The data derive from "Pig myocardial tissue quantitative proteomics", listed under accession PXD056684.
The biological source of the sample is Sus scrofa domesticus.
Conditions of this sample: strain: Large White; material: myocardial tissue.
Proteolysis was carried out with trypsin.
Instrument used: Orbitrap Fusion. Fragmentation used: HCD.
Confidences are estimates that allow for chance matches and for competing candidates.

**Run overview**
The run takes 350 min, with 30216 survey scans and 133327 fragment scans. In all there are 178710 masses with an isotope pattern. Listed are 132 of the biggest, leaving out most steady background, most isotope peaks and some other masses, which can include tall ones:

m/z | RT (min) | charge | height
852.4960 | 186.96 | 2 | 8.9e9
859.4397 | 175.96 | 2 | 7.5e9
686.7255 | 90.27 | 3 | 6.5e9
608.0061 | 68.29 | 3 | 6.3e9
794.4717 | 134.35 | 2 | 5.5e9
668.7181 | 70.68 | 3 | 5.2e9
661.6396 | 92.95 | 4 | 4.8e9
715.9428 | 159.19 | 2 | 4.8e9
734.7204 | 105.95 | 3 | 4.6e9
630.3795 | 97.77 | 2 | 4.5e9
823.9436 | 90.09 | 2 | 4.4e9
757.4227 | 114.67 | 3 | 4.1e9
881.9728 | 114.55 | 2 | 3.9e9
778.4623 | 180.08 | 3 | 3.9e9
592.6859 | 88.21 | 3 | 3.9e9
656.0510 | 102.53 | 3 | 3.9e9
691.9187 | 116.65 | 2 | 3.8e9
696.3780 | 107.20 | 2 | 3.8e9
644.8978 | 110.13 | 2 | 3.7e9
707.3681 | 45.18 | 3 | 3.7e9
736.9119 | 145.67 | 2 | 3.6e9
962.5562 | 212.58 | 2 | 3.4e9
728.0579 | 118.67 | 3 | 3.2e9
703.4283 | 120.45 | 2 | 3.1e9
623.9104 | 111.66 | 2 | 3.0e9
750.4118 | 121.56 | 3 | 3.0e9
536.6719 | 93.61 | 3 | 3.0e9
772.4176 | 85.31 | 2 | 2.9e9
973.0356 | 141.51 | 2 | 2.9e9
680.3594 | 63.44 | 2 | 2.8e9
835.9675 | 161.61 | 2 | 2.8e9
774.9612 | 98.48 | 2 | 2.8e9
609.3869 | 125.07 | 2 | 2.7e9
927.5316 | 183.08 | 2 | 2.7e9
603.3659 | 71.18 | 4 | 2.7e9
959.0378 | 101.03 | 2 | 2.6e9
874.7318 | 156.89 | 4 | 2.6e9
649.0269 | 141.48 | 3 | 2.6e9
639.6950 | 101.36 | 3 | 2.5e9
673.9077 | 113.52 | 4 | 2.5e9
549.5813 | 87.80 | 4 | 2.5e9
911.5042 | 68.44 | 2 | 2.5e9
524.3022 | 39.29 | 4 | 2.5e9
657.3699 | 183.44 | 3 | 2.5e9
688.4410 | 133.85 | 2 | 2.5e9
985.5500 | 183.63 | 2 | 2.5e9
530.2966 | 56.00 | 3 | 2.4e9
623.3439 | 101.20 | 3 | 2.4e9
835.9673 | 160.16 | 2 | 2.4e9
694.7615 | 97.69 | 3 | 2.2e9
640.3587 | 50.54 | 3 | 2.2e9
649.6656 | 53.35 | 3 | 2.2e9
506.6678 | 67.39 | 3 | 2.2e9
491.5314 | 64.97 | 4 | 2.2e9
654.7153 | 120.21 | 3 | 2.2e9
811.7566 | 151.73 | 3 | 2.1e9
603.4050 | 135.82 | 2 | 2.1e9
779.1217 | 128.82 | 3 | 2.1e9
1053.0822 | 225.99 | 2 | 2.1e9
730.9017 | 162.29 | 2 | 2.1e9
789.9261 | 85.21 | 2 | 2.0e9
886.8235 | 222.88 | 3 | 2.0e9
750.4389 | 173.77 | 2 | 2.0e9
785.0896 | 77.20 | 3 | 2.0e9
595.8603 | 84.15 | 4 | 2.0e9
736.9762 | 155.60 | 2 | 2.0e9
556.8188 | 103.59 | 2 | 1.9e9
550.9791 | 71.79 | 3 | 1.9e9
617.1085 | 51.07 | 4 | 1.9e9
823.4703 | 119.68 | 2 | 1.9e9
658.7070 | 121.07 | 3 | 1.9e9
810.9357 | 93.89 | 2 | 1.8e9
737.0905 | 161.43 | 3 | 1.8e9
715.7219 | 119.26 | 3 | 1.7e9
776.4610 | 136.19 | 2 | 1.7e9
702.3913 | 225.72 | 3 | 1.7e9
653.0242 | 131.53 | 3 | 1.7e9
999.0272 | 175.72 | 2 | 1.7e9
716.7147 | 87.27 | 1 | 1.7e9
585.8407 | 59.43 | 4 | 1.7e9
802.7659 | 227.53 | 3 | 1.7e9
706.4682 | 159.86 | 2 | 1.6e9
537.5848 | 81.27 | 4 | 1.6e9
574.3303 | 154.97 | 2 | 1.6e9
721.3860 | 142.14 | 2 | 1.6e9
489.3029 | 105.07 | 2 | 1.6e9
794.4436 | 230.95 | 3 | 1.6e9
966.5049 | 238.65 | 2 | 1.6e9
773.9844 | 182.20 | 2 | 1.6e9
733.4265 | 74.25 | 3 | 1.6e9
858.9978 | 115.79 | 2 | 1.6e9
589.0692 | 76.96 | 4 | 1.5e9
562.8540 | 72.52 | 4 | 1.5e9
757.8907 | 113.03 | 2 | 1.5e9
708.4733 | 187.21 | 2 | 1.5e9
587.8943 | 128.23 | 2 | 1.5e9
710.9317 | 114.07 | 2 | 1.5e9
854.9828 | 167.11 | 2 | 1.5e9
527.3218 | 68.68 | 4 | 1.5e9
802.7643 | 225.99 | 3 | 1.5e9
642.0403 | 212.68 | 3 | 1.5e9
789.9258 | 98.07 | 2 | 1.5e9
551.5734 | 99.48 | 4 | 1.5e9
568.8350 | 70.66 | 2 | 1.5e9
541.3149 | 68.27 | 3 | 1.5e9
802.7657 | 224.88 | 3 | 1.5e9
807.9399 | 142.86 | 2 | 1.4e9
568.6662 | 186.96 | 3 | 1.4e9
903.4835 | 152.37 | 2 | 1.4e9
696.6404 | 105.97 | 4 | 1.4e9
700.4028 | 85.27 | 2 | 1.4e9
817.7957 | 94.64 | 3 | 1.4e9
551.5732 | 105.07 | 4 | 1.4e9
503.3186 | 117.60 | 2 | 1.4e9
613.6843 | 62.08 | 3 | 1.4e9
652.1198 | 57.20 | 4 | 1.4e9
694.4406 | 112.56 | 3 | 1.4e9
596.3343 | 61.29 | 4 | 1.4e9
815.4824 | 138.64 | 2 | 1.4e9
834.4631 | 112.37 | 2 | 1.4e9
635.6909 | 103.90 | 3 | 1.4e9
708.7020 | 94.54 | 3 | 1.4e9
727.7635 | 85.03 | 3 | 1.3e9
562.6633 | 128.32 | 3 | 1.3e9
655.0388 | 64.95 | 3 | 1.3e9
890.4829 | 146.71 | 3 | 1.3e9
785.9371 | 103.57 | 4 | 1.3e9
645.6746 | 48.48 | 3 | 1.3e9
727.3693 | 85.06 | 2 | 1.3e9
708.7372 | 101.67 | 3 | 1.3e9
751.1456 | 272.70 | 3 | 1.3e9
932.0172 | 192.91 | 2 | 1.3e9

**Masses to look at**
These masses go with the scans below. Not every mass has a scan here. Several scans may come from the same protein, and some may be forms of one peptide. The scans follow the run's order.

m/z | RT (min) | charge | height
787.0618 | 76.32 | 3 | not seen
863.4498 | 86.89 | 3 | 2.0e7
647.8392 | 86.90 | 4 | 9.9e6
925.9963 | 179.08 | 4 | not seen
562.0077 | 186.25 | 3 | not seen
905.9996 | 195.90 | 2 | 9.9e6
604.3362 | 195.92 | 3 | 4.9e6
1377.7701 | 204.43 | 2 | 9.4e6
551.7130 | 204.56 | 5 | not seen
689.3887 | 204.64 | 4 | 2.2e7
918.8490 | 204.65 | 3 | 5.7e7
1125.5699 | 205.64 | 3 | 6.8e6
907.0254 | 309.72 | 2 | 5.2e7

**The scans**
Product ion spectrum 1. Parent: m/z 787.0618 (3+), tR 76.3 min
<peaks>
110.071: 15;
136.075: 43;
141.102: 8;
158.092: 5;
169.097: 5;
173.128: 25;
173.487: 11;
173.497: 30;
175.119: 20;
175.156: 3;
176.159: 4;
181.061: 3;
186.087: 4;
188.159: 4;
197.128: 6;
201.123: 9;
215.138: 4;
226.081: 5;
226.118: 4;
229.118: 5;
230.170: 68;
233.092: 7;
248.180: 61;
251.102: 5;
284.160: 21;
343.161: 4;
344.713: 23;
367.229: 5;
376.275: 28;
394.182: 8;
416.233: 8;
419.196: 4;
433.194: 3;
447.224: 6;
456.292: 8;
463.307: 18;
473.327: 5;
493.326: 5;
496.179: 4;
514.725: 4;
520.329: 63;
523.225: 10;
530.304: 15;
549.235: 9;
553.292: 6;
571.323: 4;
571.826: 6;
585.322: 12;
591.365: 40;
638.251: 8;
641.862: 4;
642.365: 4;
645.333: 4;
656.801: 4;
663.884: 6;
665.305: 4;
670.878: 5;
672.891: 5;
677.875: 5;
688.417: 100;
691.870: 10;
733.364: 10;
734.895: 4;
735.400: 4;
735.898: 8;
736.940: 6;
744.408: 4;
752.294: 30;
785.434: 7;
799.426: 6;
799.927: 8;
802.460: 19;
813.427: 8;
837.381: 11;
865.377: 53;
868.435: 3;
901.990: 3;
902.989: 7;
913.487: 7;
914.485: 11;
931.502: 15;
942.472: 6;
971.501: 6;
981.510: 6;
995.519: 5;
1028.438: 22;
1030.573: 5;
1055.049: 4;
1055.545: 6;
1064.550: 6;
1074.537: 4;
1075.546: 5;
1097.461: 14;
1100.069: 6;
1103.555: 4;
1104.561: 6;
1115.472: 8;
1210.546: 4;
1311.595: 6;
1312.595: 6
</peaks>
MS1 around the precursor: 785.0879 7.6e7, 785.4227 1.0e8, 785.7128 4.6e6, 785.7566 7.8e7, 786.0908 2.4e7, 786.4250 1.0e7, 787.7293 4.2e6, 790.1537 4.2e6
Shortlist:
* NAAHEDGGIYSLTVENPAGSK(+229.16) | 99%
From: Titin (A0A8D1CN76)
Identified fragments: {"688.417": "y5", "230.170": "tag ion", "520.329": "y3", "865.377": "b9", "136.075": "Imm-Y", "591.365": "y4", "752.294": "b8", "376.275": "y1", "173.128": "internal-SL-CO", "344.713": "y5++", "1028.438": "b10", "802.460": "y6", "463.307": "y2", "931.502": "y7", "110.071": "Imm-H", "1097.461": "b11-H2O", "837.381": "a9", "523.225": "b5", "201.123": "internal-SL", "549.235": "b11-H2O++", "141.102": "internal-PA-CO", "638.251": "b6", "1115.472": "b11", "394.182": "b4", "233.092": "internal-YS-H2O", "785.434": "y6-NH3", "913.487": "y7-H2O", "197.128": "internal-LT-H2O", "1312.595": "b13-H2O isotope", "1311.595": "b13-H2O", "169.097": "internal-PA", "158.092": "a2", "1030.573": "y8", "229.118": "internal-VE", "251.102": "internal-YS", "186.087": "b2", "226.118": "internal-PAG", "215.138": "internal-LT", "665.305": "b13++", "343.161": "internal-VEN", "514.725": "b10++", "1210.546": "b12-H2O", "433.194": "b9++"}

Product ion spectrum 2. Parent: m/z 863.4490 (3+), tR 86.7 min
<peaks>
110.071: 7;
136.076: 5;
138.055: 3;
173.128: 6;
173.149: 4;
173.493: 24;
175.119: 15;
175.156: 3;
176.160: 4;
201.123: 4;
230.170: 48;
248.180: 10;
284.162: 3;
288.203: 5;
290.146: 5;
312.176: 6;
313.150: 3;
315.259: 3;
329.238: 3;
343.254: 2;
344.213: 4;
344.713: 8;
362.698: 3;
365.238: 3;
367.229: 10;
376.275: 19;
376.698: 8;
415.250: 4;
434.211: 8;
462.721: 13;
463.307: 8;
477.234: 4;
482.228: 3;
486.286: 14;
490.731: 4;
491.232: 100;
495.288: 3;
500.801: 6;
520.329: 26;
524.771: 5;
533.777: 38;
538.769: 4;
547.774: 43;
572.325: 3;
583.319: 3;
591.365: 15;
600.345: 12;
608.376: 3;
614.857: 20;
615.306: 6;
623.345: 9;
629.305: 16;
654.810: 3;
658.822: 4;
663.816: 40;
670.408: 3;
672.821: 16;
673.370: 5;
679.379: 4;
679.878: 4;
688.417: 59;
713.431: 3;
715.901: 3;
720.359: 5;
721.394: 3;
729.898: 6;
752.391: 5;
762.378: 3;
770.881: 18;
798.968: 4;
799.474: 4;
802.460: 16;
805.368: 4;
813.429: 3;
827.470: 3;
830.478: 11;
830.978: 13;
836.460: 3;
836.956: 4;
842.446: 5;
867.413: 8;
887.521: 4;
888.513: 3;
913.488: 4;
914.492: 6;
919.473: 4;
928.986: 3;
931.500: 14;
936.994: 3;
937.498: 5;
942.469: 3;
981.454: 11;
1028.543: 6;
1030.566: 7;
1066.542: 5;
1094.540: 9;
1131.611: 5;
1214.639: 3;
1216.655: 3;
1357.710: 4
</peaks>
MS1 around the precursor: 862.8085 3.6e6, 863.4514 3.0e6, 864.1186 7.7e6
Compared with scan 1, this peptide measures about 229.16 Da heavier. Shared peaks include that scan's y2, y3, y4, y5, y5++, y6, y7 and y8. Moved by the same mass: that scan's b2 to 415.250, b4 to 623.345, b5 to 752.391, b6 to 867.413, b8 to 981.454.
Shortlist:
* (+229.16)-NAAHEDGGIYSLTVENPAGSK(+229.16) | 99%
From: Titin (A0A8D1CN76)
Identified fragments: {"491.232": "b8++", "688.417": "y5", "230.170": "tag ion", "547.774": "b9++", "663.816": "b11-H2O++", "520.329": "y3", "376.275": "y1", "770.881": "b13-H2O++", "802.460": "y6", "629.305": "b10++", "672.821": "b11++", "591.365": "y4", "486.286": "b3", "931.500": "y7", "462.721": "b7++", "981.454": "b8", "623.345": "b4", "1094.540": "b9", "434.211": "b6++", "376.698": "b5++", "344.713": "y5++", "867.413": "b6", "463.307": "y2", "1030.566": "y8", "110.071": "Imm-H", "173.128": "internal-SL-CO", "312.176": "b4++", "752.391": "b5", "1131.611": "y9", "136.076": "Imm-Y", "1066.542": "a9", "720.359": "b12-H2O++", "913.488": "y7-H2O", "415.250": "b2", "201.123": "internal-SL", "538.769": "b9-H2O++", "344.213": "b1", "482.228": "b8-H2O++", "313.150": "internal-PAGS", "670.408": "y5-H2O"}

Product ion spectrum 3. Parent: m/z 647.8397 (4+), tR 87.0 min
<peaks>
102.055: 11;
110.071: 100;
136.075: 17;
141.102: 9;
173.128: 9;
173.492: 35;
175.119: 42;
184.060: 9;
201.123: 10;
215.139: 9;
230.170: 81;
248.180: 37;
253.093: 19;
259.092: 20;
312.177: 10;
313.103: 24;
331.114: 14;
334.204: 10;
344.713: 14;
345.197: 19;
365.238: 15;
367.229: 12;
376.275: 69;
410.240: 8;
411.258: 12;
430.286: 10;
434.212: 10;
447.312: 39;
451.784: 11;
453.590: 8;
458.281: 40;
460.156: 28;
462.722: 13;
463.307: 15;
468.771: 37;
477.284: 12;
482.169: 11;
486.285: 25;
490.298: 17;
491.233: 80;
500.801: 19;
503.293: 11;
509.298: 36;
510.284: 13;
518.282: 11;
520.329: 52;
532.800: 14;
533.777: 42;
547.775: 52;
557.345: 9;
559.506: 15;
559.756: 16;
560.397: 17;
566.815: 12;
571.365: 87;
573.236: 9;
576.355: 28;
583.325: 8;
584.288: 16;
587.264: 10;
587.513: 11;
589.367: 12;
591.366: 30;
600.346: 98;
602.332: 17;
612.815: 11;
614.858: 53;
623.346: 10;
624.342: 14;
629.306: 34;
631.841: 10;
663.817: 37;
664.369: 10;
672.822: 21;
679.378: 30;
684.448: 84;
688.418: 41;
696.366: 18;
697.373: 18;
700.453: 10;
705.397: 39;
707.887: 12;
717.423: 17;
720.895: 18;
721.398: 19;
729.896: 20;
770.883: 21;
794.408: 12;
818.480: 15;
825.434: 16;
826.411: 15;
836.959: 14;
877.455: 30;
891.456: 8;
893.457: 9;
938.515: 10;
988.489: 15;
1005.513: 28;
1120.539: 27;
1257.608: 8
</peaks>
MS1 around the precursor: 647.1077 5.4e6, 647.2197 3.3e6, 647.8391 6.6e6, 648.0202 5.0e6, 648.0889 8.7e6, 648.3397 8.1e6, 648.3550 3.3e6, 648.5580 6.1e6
The same neutral mass as scan 2, in a different charge state and at about the same time. Shared peaks include that scan's b10++, b11++, y1, y2, y3, y4, y5 and y5++.
Shortlist:
* (+229.16)-NAAHEDGGIYSLTVENPAGSK(+229.16) | 99%
From: Titin (A0A8D1CN76)
Identified fragments: {"110.071": "Imm-H", "230.170": "tag ion", "491.233": "b8++", "376.275": "y1", "547.775": "b9++", "520.329": "y3", "688.418": "y5", "663.817": "b11-H2O++", "629.306": "b10++", "591.366": "y4", "486.285": "b3", "672.822": "b11++", "770.883": "b13-H2O++", "136.075": "Imm-Y", "463.307": "y2", "344.713": "y5++", "462.722": "b7++", "102.055": "Imm-E", "623.346": "b4", "312.177": "b4++", "434.212": "b6++", "1257.608": "b10"}

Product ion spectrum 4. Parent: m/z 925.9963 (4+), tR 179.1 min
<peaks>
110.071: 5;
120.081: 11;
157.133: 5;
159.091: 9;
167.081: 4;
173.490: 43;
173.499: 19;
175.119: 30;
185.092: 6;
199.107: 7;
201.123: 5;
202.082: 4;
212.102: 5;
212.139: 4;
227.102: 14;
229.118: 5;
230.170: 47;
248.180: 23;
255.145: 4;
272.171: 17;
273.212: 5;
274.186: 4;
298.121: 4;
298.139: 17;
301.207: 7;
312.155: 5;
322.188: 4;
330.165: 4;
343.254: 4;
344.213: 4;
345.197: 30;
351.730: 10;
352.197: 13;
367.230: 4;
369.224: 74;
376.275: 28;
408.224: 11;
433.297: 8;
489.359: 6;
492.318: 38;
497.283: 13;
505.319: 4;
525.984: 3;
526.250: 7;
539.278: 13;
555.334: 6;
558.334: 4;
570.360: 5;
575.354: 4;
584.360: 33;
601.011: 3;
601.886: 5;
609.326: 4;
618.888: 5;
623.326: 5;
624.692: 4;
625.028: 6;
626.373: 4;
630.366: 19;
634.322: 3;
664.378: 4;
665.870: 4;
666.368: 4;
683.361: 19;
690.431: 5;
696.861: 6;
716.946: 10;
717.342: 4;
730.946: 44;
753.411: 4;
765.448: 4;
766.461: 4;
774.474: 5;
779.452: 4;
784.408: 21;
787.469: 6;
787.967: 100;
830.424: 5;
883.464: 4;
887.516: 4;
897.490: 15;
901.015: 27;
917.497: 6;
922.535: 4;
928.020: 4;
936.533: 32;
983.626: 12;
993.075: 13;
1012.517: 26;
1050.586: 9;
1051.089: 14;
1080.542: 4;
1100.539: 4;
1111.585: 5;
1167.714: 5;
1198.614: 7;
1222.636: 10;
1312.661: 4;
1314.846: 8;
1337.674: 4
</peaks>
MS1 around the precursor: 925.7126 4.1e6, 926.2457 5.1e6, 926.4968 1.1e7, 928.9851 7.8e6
Shortlist:
* (+229.16)-DPIAK(+229.16)PSPPVNPEAIDTTSNSVDLTWQPPR | 99%
From: Titin (A0A8D1CN76)
Identified fragments: {"787.967": "b11++", "369.224": "y3", "230.170": "tag ion", "730.946": "b10++", "492.318": "b5++", "584.360": "b7++", "936.533": "b14++", "175.119": "y1", "345.197": "b1", "901.015": "b13++", "1012.517": "y8", "784.408": "y6", "683.361": "y5", "272.171": "y2", "298.139": "internal-PEA", "897.490": "y7", "227.102": "internal-PE", "1051.089": "b16++ isotope", "352.197": "y3-NH3", "497.283": "y4", "993.075": "b15++", "983.626": "b5", "408.224": "internal-PPVN", "1050.586": "b16++", "159.091": "Imm-W", "199.107": "internal-PE-CO", "1198.614": "y10", "526.250": "internal-PEAID", "185.092": "internal-PS", "555.334": "b3", "212.102": "internal-NP", "201.123": "internal-ID-CO", "312.155": "internal-IDT-H2O", "1167.714": "b7", "1111.585": "y9", "229.118": "internal-ID", "779.452": "b11-NH3++", "202.082": "internal-SN", "255.145": "y2-NH3", "626.373": "b4", "167.081": "internal-PS-H2O", "928.020": "b14-NH3++", "1312.661": "y11", "330.165": "internal-IDT", "575.354": "b7-H2O++", "634.322": "internal-PPVNPE"}

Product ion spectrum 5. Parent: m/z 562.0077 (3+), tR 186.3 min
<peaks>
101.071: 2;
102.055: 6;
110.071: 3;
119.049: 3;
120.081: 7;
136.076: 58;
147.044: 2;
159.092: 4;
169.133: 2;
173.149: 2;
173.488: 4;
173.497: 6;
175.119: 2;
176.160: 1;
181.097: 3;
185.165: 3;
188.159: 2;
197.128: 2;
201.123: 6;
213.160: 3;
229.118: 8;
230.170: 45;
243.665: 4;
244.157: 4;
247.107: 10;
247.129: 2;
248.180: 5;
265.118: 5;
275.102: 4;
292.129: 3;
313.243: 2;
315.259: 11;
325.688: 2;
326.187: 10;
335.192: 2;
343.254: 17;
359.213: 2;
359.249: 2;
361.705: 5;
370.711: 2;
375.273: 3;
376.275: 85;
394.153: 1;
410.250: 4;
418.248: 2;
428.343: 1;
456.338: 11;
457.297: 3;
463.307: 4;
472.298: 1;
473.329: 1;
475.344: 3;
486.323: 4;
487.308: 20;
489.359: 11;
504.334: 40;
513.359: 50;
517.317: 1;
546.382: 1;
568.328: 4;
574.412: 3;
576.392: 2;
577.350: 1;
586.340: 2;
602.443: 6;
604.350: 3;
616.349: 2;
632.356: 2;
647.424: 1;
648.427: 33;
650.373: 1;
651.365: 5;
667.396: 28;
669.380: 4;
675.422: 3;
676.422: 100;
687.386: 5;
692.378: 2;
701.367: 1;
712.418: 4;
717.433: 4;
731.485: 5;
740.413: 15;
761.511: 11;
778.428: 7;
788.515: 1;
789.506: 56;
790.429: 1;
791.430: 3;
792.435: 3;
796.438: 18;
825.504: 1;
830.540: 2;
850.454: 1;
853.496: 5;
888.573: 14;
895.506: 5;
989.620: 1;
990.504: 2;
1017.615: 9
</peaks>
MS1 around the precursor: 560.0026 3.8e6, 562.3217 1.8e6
Shortlist:
* (+229.16)-ILGYIVEYQK(+229.16) | 99%
From: Titin (A0A8D1CN76)
Identified fragments: {"676.422": "b4", "376.275": "y1", "136.076": "Imm-Y", "789.506": "b5", "513.359": "b3", "230.170": "tag ion", "504.334": "y2", "648.427": "a4", "667.396": "y3", "487.308": "y2-NH3", "796.438": "y4", "343.254": "b1", "888.573": "b6", "456.338": "b2", "761.511": "a5", "315.259": "a1", "1017.615": "b7", "229.118": "internal-VE", "778.428": "y4-H2O", "201.123": "internal-VE-CO", "102.055": "Imm-E", "895.506": "y5", "244.157": "y2-NH3++", "486.323": "y2-H2O", "185.165": "internal-IV-CO", "292.129": "internal-YQ", "213.160": "internal-IV", "359.249": "y1-NH3", "101.071": "Imm-Q", "325.688": "y3-NH3++", "650.373": "y3-NH3", "989.620": "a7", "428.343": "a2"}

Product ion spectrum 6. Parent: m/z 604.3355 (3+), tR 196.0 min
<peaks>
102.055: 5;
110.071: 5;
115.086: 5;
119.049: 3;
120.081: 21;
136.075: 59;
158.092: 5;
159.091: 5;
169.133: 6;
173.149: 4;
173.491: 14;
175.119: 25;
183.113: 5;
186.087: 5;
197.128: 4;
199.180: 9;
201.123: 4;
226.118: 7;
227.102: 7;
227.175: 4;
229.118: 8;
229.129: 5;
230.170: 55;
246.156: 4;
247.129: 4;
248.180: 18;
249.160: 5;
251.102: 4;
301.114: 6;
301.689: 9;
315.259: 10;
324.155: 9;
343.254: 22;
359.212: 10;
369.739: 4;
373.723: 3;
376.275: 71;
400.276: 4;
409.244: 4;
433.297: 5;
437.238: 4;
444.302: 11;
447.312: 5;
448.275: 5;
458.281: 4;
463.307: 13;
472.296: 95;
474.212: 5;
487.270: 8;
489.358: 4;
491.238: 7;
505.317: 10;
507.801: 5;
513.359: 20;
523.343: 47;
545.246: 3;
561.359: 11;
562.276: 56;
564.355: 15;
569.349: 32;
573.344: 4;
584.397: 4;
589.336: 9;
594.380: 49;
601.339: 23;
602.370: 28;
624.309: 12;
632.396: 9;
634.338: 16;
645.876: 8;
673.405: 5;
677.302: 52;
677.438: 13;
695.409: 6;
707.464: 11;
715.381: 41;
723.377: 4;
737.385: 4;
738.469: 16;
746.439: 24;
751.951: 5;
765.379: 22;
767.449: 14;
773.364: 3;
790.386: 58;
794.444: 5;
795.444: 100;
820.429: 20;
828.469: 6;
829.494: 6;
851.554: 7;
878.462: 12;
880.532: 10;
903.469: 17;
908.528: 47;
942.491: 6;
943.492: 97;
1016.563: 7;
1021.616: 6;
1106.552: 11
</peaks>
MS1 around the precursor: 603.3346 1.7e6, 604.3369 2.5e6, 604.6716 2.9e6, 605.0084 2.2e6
Shortlist:
* (+229.16)-LEPPELILDANMAR | 99%
From: Titin (A0A8D1CN76)
Identified fragments: {"795.444": "b5", "472.296": "b2", "790.386": "y7", "562.276": "y5", "230.170": "tag ion", "677.302": "y6", "908.528": "b6", "569.349": "b3", "175.119": "y1", "343.254": "b1", "903.469": "y8", "767.449": "a5", "444.302": "a2", "315.259": "a1", "880.532": "a6", "324.155": "internal-EPP", "491.238": "y4", "1016.563": "y9", "301.114": "internal-DAN", "1021.616": "b7", "158.092": "y1-NH3", "102.055": "Imm-E", "229.129": "y2-NH3", "474.212": "y4-NH3", "437.238": "internal-PPEL", "246.156": "y2", "773.364": "y7-NH3", "545.246": "y5-NH3"}
Likely also present: (+229.16)-ELENLDYLAFK(+229.16), charge 3, m/z 605.01; its peaks: y1 376.275, y2 523.343, y3 594.380, b3 601.339, y4 707.464, b4 715.381, b5 828.469, b6 943.492, b7 1106.552

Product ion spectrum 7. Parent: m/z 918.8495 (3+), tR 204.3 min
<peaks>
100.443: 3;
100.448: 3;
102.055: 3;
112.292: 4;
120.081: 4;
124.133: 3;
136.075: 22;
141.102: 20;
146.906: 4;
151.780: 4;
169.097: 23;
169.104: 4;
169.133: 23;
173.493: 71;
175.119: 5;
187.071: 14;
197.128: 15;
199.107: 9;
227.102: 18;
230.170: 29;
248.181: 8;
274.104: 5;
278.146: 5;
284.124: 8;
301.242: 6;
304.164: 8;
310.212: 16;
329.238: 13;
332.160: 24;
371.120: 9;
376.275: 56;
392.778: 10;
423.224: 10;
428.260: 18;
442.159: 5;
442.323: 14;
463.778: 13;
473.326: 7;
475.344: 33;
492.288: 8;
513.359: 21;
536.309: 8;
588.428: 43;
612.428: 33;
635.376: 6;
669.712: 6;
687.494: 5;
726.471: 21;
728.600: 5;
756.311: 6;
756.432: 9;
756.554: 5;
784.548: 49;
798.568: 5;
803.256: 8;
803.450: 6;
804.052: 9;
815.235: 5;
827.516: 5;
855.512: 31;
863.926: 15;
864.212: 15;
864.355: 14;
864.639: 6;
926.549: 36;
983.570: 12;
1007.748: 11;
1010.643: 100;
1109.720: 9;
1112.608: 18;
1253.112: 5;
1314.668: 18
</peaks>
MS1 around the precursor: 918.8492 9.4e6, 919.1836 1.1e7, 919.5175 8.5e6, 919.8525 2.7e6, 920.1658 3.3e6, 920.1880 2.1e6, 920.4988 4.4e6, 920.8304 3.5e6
Shortlist:
* (+229.16)-VLAVNEAGESDPAYVPEPVLVK(+229.16) | 99%
From: Titin (A0A8D1CN76)
Identified fragments: {"1010.643": "y7", "376.275": "y1", "784.548": "y5", "588.428": "y3", "926.549": "b7", "475.344": "y2", "612.428": "b4", "855.512": "b6", "230.170": "tag ion", "332.160": "internal-PAY", "169.133": "internal-VP-CO", "169.097": "internal-PA", "136.075": "Imm-Y", "513.359": "b3", "726.471": "b5", "141.102": "internal-PA-CO", "1314.668": "b11", "1112.608": "b9", "227.102": "internal-PE", "310.212": "internal-PVL", "197.128": "internal-VP", "187.071": "internal-GE", "442.323": "b2", "329.238": "b1", "983.570": "b8", "423.224": "internal-VPEP", "392.778": "y5++", "199.107": "internal-PE-CO", "1109.720": "y8", "536.309": "internal-PEPVL", "284.124": "internal-DPA", "301.242": "a1", "635.376": "internal-PEPVLV", "827.516": "a6", "687.494": "y4", "274.104": "internal-GES", "102.055": "Imm-E"}

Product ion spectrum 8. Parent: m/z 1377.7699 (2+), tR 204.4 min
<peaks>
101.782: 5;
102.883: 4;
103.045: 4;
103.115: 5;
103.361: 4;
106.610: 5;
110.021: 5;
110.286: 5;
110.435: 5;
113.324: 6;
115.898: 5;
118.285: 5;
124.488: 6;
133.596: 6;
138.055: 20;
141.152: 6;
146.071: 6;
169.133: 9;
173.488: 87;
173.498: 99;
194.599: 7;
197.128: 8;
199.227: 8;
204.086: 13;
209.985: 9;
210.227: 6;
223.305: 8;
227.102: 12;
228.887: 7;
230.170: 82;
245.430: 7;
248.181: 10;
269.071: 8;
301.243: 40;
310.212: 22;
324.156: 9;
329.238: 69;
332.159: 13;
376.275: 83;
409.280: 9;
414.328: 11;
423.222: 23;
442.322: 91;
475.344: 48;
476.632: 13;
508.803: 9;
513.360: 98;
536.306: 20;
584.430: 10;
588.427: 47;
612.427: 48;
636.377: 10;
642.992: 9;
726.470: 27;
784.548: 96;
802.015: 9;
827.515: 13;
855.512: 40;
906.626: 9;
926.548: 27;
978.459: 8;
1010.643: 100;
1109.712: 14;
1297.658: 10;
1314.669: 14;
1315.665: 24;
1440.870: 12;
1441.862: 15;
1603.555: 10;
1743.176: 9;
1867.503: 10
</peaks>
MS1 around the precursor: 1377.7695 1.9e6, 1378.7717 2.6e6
Same neutral mass as scan 7, in a different charge state and at about the same time. Shared peaks include that scan's b7, b11, y1, y2, y3, y5, y7 and y8.
Shortlist:
* (+229.16)-VLAVNEAGESDPAYVPEPVLVK(+229.16) | 99%
From: Titin (A0A8D1CN76)
Identified fragments: {"1010.643": "y7", "513.360": "b3", "784.548": "y5", "442.322": "b2", "376.275": "y1", "230.170": "tag ion", "329.238": "b1", "475.344": "y2", "612.427": "b4", "588.427": "y3", "855.512": "b6", "301.243": "a1", "726.470": "b5", "926.548": "b7", "423.222": "internal-VPEP", "310.212": "internal-PVL", "536.306": "internal-PEPVL", "1441.862": "y11 isotope", "1109.712": "y8", "1314.669": "b11", "827.515": "a6", "332.159": "internal-PAY", "227.102": "internal-PE", "1440.870": "y11", "414.328": "a2", "584.430": "a4", "409.280": "internal-PVLV", "324.156": "internal-PEP", "169.133": "internal-VP-CO", "197.128": "internal-VP"}

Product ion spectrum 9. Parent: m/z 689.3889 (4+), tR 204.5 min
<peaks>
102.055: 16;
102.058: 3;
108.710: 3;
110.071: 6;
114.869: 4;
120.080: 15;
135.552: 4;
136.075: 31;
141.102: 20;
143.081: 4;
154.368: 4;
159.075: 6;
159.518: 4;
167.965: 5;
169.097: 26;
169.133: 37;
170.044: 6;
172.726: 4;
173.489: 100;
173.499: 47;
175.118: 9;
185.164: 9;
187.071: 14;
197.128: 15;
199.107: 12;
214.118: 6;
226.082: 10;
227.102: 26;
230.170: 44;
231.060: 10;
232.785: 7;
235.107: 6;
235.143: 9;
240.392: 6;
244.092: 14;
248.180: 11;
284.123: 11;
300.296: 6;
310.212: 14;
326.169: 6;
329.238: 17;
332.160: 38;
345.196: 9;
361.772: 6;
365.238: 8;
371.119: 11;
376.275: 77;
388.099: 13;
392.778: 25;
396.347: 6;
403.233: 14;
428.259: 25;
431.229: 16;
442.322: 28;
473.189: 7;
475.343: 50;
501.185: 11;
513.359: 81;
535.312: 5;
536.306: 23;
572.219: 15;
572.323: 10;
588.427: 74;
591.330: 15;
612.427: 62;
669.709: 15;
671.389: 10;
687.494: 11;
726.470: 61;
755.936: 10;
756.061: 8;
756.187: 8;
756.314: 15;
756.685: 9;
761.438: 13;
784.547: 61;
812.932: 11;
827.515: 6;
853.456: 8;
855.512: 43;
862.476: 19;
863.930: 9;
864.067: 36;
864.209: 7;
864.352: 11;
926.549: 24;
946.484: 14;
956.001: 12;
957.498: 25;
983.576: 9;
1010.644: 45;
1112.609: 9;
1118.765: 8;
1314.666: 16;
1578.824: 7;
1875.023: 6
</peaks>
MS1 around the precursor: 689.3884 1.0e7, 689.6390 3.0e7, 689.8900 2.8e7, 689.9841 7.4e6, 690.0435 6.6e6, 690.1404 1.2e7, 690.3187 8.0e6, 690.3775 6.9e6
The same neutral mass as scan 7, in a different charge state and at about the same time. Shared peaks include that scan's b11, y1, y2, y3, y4, y5, y5++ and y7.
Shortlist:
* (+229.16)-VLAVNEAGESDPAYVPEPVLVK(+229.16) | 99%
From: Titin (A0A8D1CN76)
Identified fragments: {"513.359": "b3", "376.275": "y1", "588.427": "y3", "612.427": "b4", "784.547": "y5", "726.470": "b5", "475.343": "y2", "1010.644": "y7", "230.170": "tag ion", "855.512": "b6", "332.160": "internal-PAY", "169.133": "internal-VP-CO", "136.075": "Imm-Y", "442.322": "b2", "169.097": "internal-PA", "227.102": "internal-PE", "392.778": "y5++", "926.549": "b7", "536.306": "internal-PEPVL", "141.102": "internal-PA-CO", "329.238": "b1", "431.229": "internal-PAYV", "1314.666": "b11", "102.055": "Imm-E", "197.128": "internal-VP", "310.212": "internal-PVL", "244.092": "internal-NE", "187.071": "internal-GE", "199.107": "internal-PE-CO", "284.123": "internal-DPA", "687.494": "y4", "226.082": "internal-NE-H2O", "1112.609": "b9", "983.576": "b8", "827.515": "a6", "326.169": "internal-VPE", "214.118": "internal-VN", "235.107": "internal-AY", "159.075": "internal-GE-CO"}

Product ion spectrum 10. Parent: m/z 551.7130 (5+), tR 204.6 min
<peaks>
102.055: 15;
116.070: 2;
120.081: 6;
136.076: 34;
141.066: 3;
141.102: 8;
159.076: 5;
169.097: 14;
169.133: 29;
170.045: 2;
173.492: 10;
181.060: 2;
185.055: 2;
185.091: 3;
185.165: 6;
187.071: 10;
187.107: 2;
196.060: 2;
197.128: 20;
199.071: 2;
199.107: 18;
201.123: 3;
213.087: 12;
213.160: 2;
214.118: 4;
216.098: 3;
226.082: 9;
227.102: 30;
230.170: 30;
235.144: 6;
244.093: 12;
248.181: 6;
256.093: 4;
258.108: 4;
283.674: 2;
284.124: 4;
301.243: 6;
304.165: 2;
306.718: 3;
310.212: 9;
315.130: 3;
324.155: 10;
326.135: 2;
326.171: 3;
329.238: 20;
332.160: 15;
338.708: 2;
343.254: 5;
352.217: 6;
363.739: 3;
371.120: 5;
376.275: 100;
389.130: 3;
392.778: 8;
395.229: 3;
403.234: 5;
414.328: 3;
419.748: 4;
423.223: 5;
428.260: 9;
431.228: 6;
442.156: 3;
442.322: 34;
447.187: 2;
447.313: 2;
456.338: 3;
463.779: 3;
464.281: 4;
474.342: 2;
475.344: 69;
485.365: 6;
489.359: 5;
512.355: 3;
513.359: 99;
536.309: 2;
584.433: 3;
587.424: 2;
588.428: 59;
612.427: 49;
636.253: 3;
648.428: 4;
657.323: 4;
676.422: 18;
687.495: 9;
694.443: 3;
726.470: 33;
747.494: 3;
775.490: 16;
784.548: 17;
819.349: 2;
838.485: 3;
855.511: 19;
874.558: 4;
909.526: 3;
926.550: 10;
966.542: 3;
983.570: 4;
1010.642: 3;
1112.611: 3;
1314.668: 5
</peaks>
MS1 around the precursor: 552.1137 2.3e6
The same neutral mass as scan 7, in a different charge state and at about the same time. Shared peaks include scan 7's b11, y1, y2, y3, y4, y5, y5++ and y7.
Shortlist:
* (+229.16)-VLAVNEAGESDPAYVPEPVLVK(+229.16) | 99%
From: Titin (A0A8D1CN76)
Identified fragments: {"376.275": "y1", "513.359": "b3", "475.344": "y2", "588.428": "y3", "612.427": "b4", "442.322": "b2", "136.076": "Imm-Y", "726.470": "b5", "230.170": "tag ion", "227.102": "internal-PE", "169.133": "internal-VP-CO", "329.238": "b1", "197.128": "internal-VP", "855.511": "b6", "199.107": "internal-PE-CO", "784.548": "y5", "102.055": "Imm-E", "332.160": "internal-PAY", "169.097": "internal-PA", "213.087": "internal-DP", "244.093": "internal-NE", "926.550": "b7", "324.155": "internal-PEP", "187.071": "internal-GE", "687.495": "y4", "226.082": "internal-NE-H2O", "310.212": "internal-PVL", "141.102": "internal-PA-CO", "392.778": "y5++", "301.243": "a1", "185.165": "internal-VL-CO", "485.365": "a3", "431.228": "internal-PAYV", "1314.668": "b11", "423.223": "internal-VPEP", "159.076": "internal-GE-CO", "983.570": "b8", "258.108": "internal-EAG", "284.124": "internal-DPA", "657.323": "internal-PAYVPE", "214.118": "internal-VN", "1010.642": "y7", "966.542": "b8-NH3", "315.130": "internal-NEA", "1112.611": "b9", "389.130": "internal-GESD", "414.328": "a2", "584.433": "a4", "838.485": "b6-NH3", "216.098": "internal-NE-CO", "326.171": "internal-VPE", "185.091": "internal-DP-CO", "909.526": "b7-NH3", "536.309": "internal-PEPVL", "213.160": "internal-VL", "447.187": "internal-DPAY"}

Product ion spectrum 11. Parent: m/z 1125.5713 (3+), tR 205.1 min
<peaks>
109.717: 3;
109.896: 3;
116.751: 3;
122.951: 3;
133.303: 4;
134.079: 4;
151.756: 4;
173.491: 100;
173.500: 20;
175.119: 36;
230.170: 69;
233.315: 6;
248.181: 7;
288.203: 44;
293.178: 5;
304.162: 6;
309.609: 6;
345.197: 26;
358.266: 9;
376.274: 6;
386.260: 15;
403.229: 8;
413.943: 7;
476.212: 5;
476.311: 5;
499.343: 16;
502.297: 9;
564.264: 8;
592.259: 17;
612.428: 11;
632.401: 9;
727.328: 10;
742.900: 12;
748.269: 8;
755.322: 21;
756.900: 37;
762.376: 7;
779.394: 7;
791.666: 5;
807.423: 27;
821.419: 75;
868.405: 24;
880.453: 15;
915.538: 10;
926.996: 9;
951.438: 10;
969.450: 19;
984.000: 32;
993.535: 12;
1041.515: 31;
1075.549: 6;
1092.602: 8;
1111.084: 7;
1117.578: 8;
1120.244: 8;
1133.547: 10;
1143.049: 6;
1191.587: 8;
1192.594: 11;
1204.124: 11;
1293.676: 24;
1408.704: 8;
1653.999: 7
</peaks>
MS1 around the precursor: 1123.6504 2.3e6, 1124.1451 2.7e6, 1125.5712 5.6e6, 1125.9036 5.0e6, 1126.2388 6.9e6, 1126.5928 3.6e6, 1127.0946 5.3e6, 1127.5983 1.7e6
Shortlist:
* (+229.16)-DSC(+57.02)YLTWK(+229.16)EPLDDGGSVITNYVVER | 99%
From: Titin (A0A8D1CN76)
Identified fragments: {"821.419": "b9++", "230.170": "tag ion", "756.900": "b8++", "175.119": "y1", "984.000": "b12++", "1041.515": "b13++", "345.197": "b1", "868.405": "b5", "1293.676": "y12", "755.322": "b4", "969.450": "b6", "592.259": "b3", "880.453": "y7", "993.535": "y8", "727.328": "a4", "951.438": "b6-H2O", "1133.547": "b16-NH3++", "502.297": "y4", "564.264": "a3", "1408.704": "y13", "403.229": "y3", "1092.602": "y9", "1191.587": "b17++", "762.376": "y14++", "304.162": "y2"}

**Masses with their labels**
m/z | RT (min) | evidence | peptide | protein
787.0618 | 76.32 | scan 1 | NAAHEDGGIYSLTVENPAGSK(+229.16) | Titin (A0A8D1CN76)
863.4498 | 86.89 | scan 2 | (+229.16)-NAAHEDGGIYSLTVENPAGSK(+229.16) | Titin (A0A8D1CN76)
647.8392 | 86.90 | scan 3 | (+229.16)-NAAHEDGGIYSLTVENPAGSK(+229.16) | Titin (A0A8D1CN76)
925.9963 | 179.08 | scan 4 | (+229.16)-DPIAK(+229.16)PSPPVNPEAIDTTSNSVDLTWQPPR | Titin (A0A8D1CN76)
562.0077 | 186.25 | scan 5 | (+229.16)-ILGYIVEYQK(+229.16) | Titin (A0A8D1CN76)
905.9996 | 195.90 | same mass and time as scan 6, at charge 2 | (+229.16)-LEPPELILDANMAR | Titin (A0A8D1CN76)
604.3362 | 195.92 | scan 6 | (+229.16)-LEPPELILDANMAR | Titin (A0A8D1CN76)
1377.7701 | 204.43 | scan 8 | (+229.16)-VLAVNEAGESDPAYVPEPVLVK(+229.16) | Titin (A0A8D1CN76)
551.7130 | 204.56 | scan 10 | (+229.16)-VLAVNEAGESDPAYVPEPVLVK(+229.16) | Titin (A0A8D1CN76)
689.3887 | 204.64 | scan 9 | (+229.16)-VLAVNEAGESDPAYVPEPVLVK(+229.16) | Titin (A0A8D1CN76)
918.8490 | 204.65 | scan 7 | (+229.16)-VLAVNEAGESDPAYVPEPVLVK(+229.16) | Titin (A0A8D1CN76)
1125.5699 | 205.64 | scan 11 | (+229.16)-DSC(+57.02)YLTWK(+229.16)EPLDDGGSVITNYVVER | Titin (A0A8D1CN76)
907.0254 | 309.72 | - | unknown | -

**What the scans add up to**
- Scans 1, 2, 3, 4, 5, 6, 7, 8, 9, 10 and 11: 6 peptides of Titin (A0A8D1CN76). These scans cover residues 10705-10734, 10741-10750, 10786-10807, 10810-10823, 10875-10895 and 10921-10945 of its 27023 residues.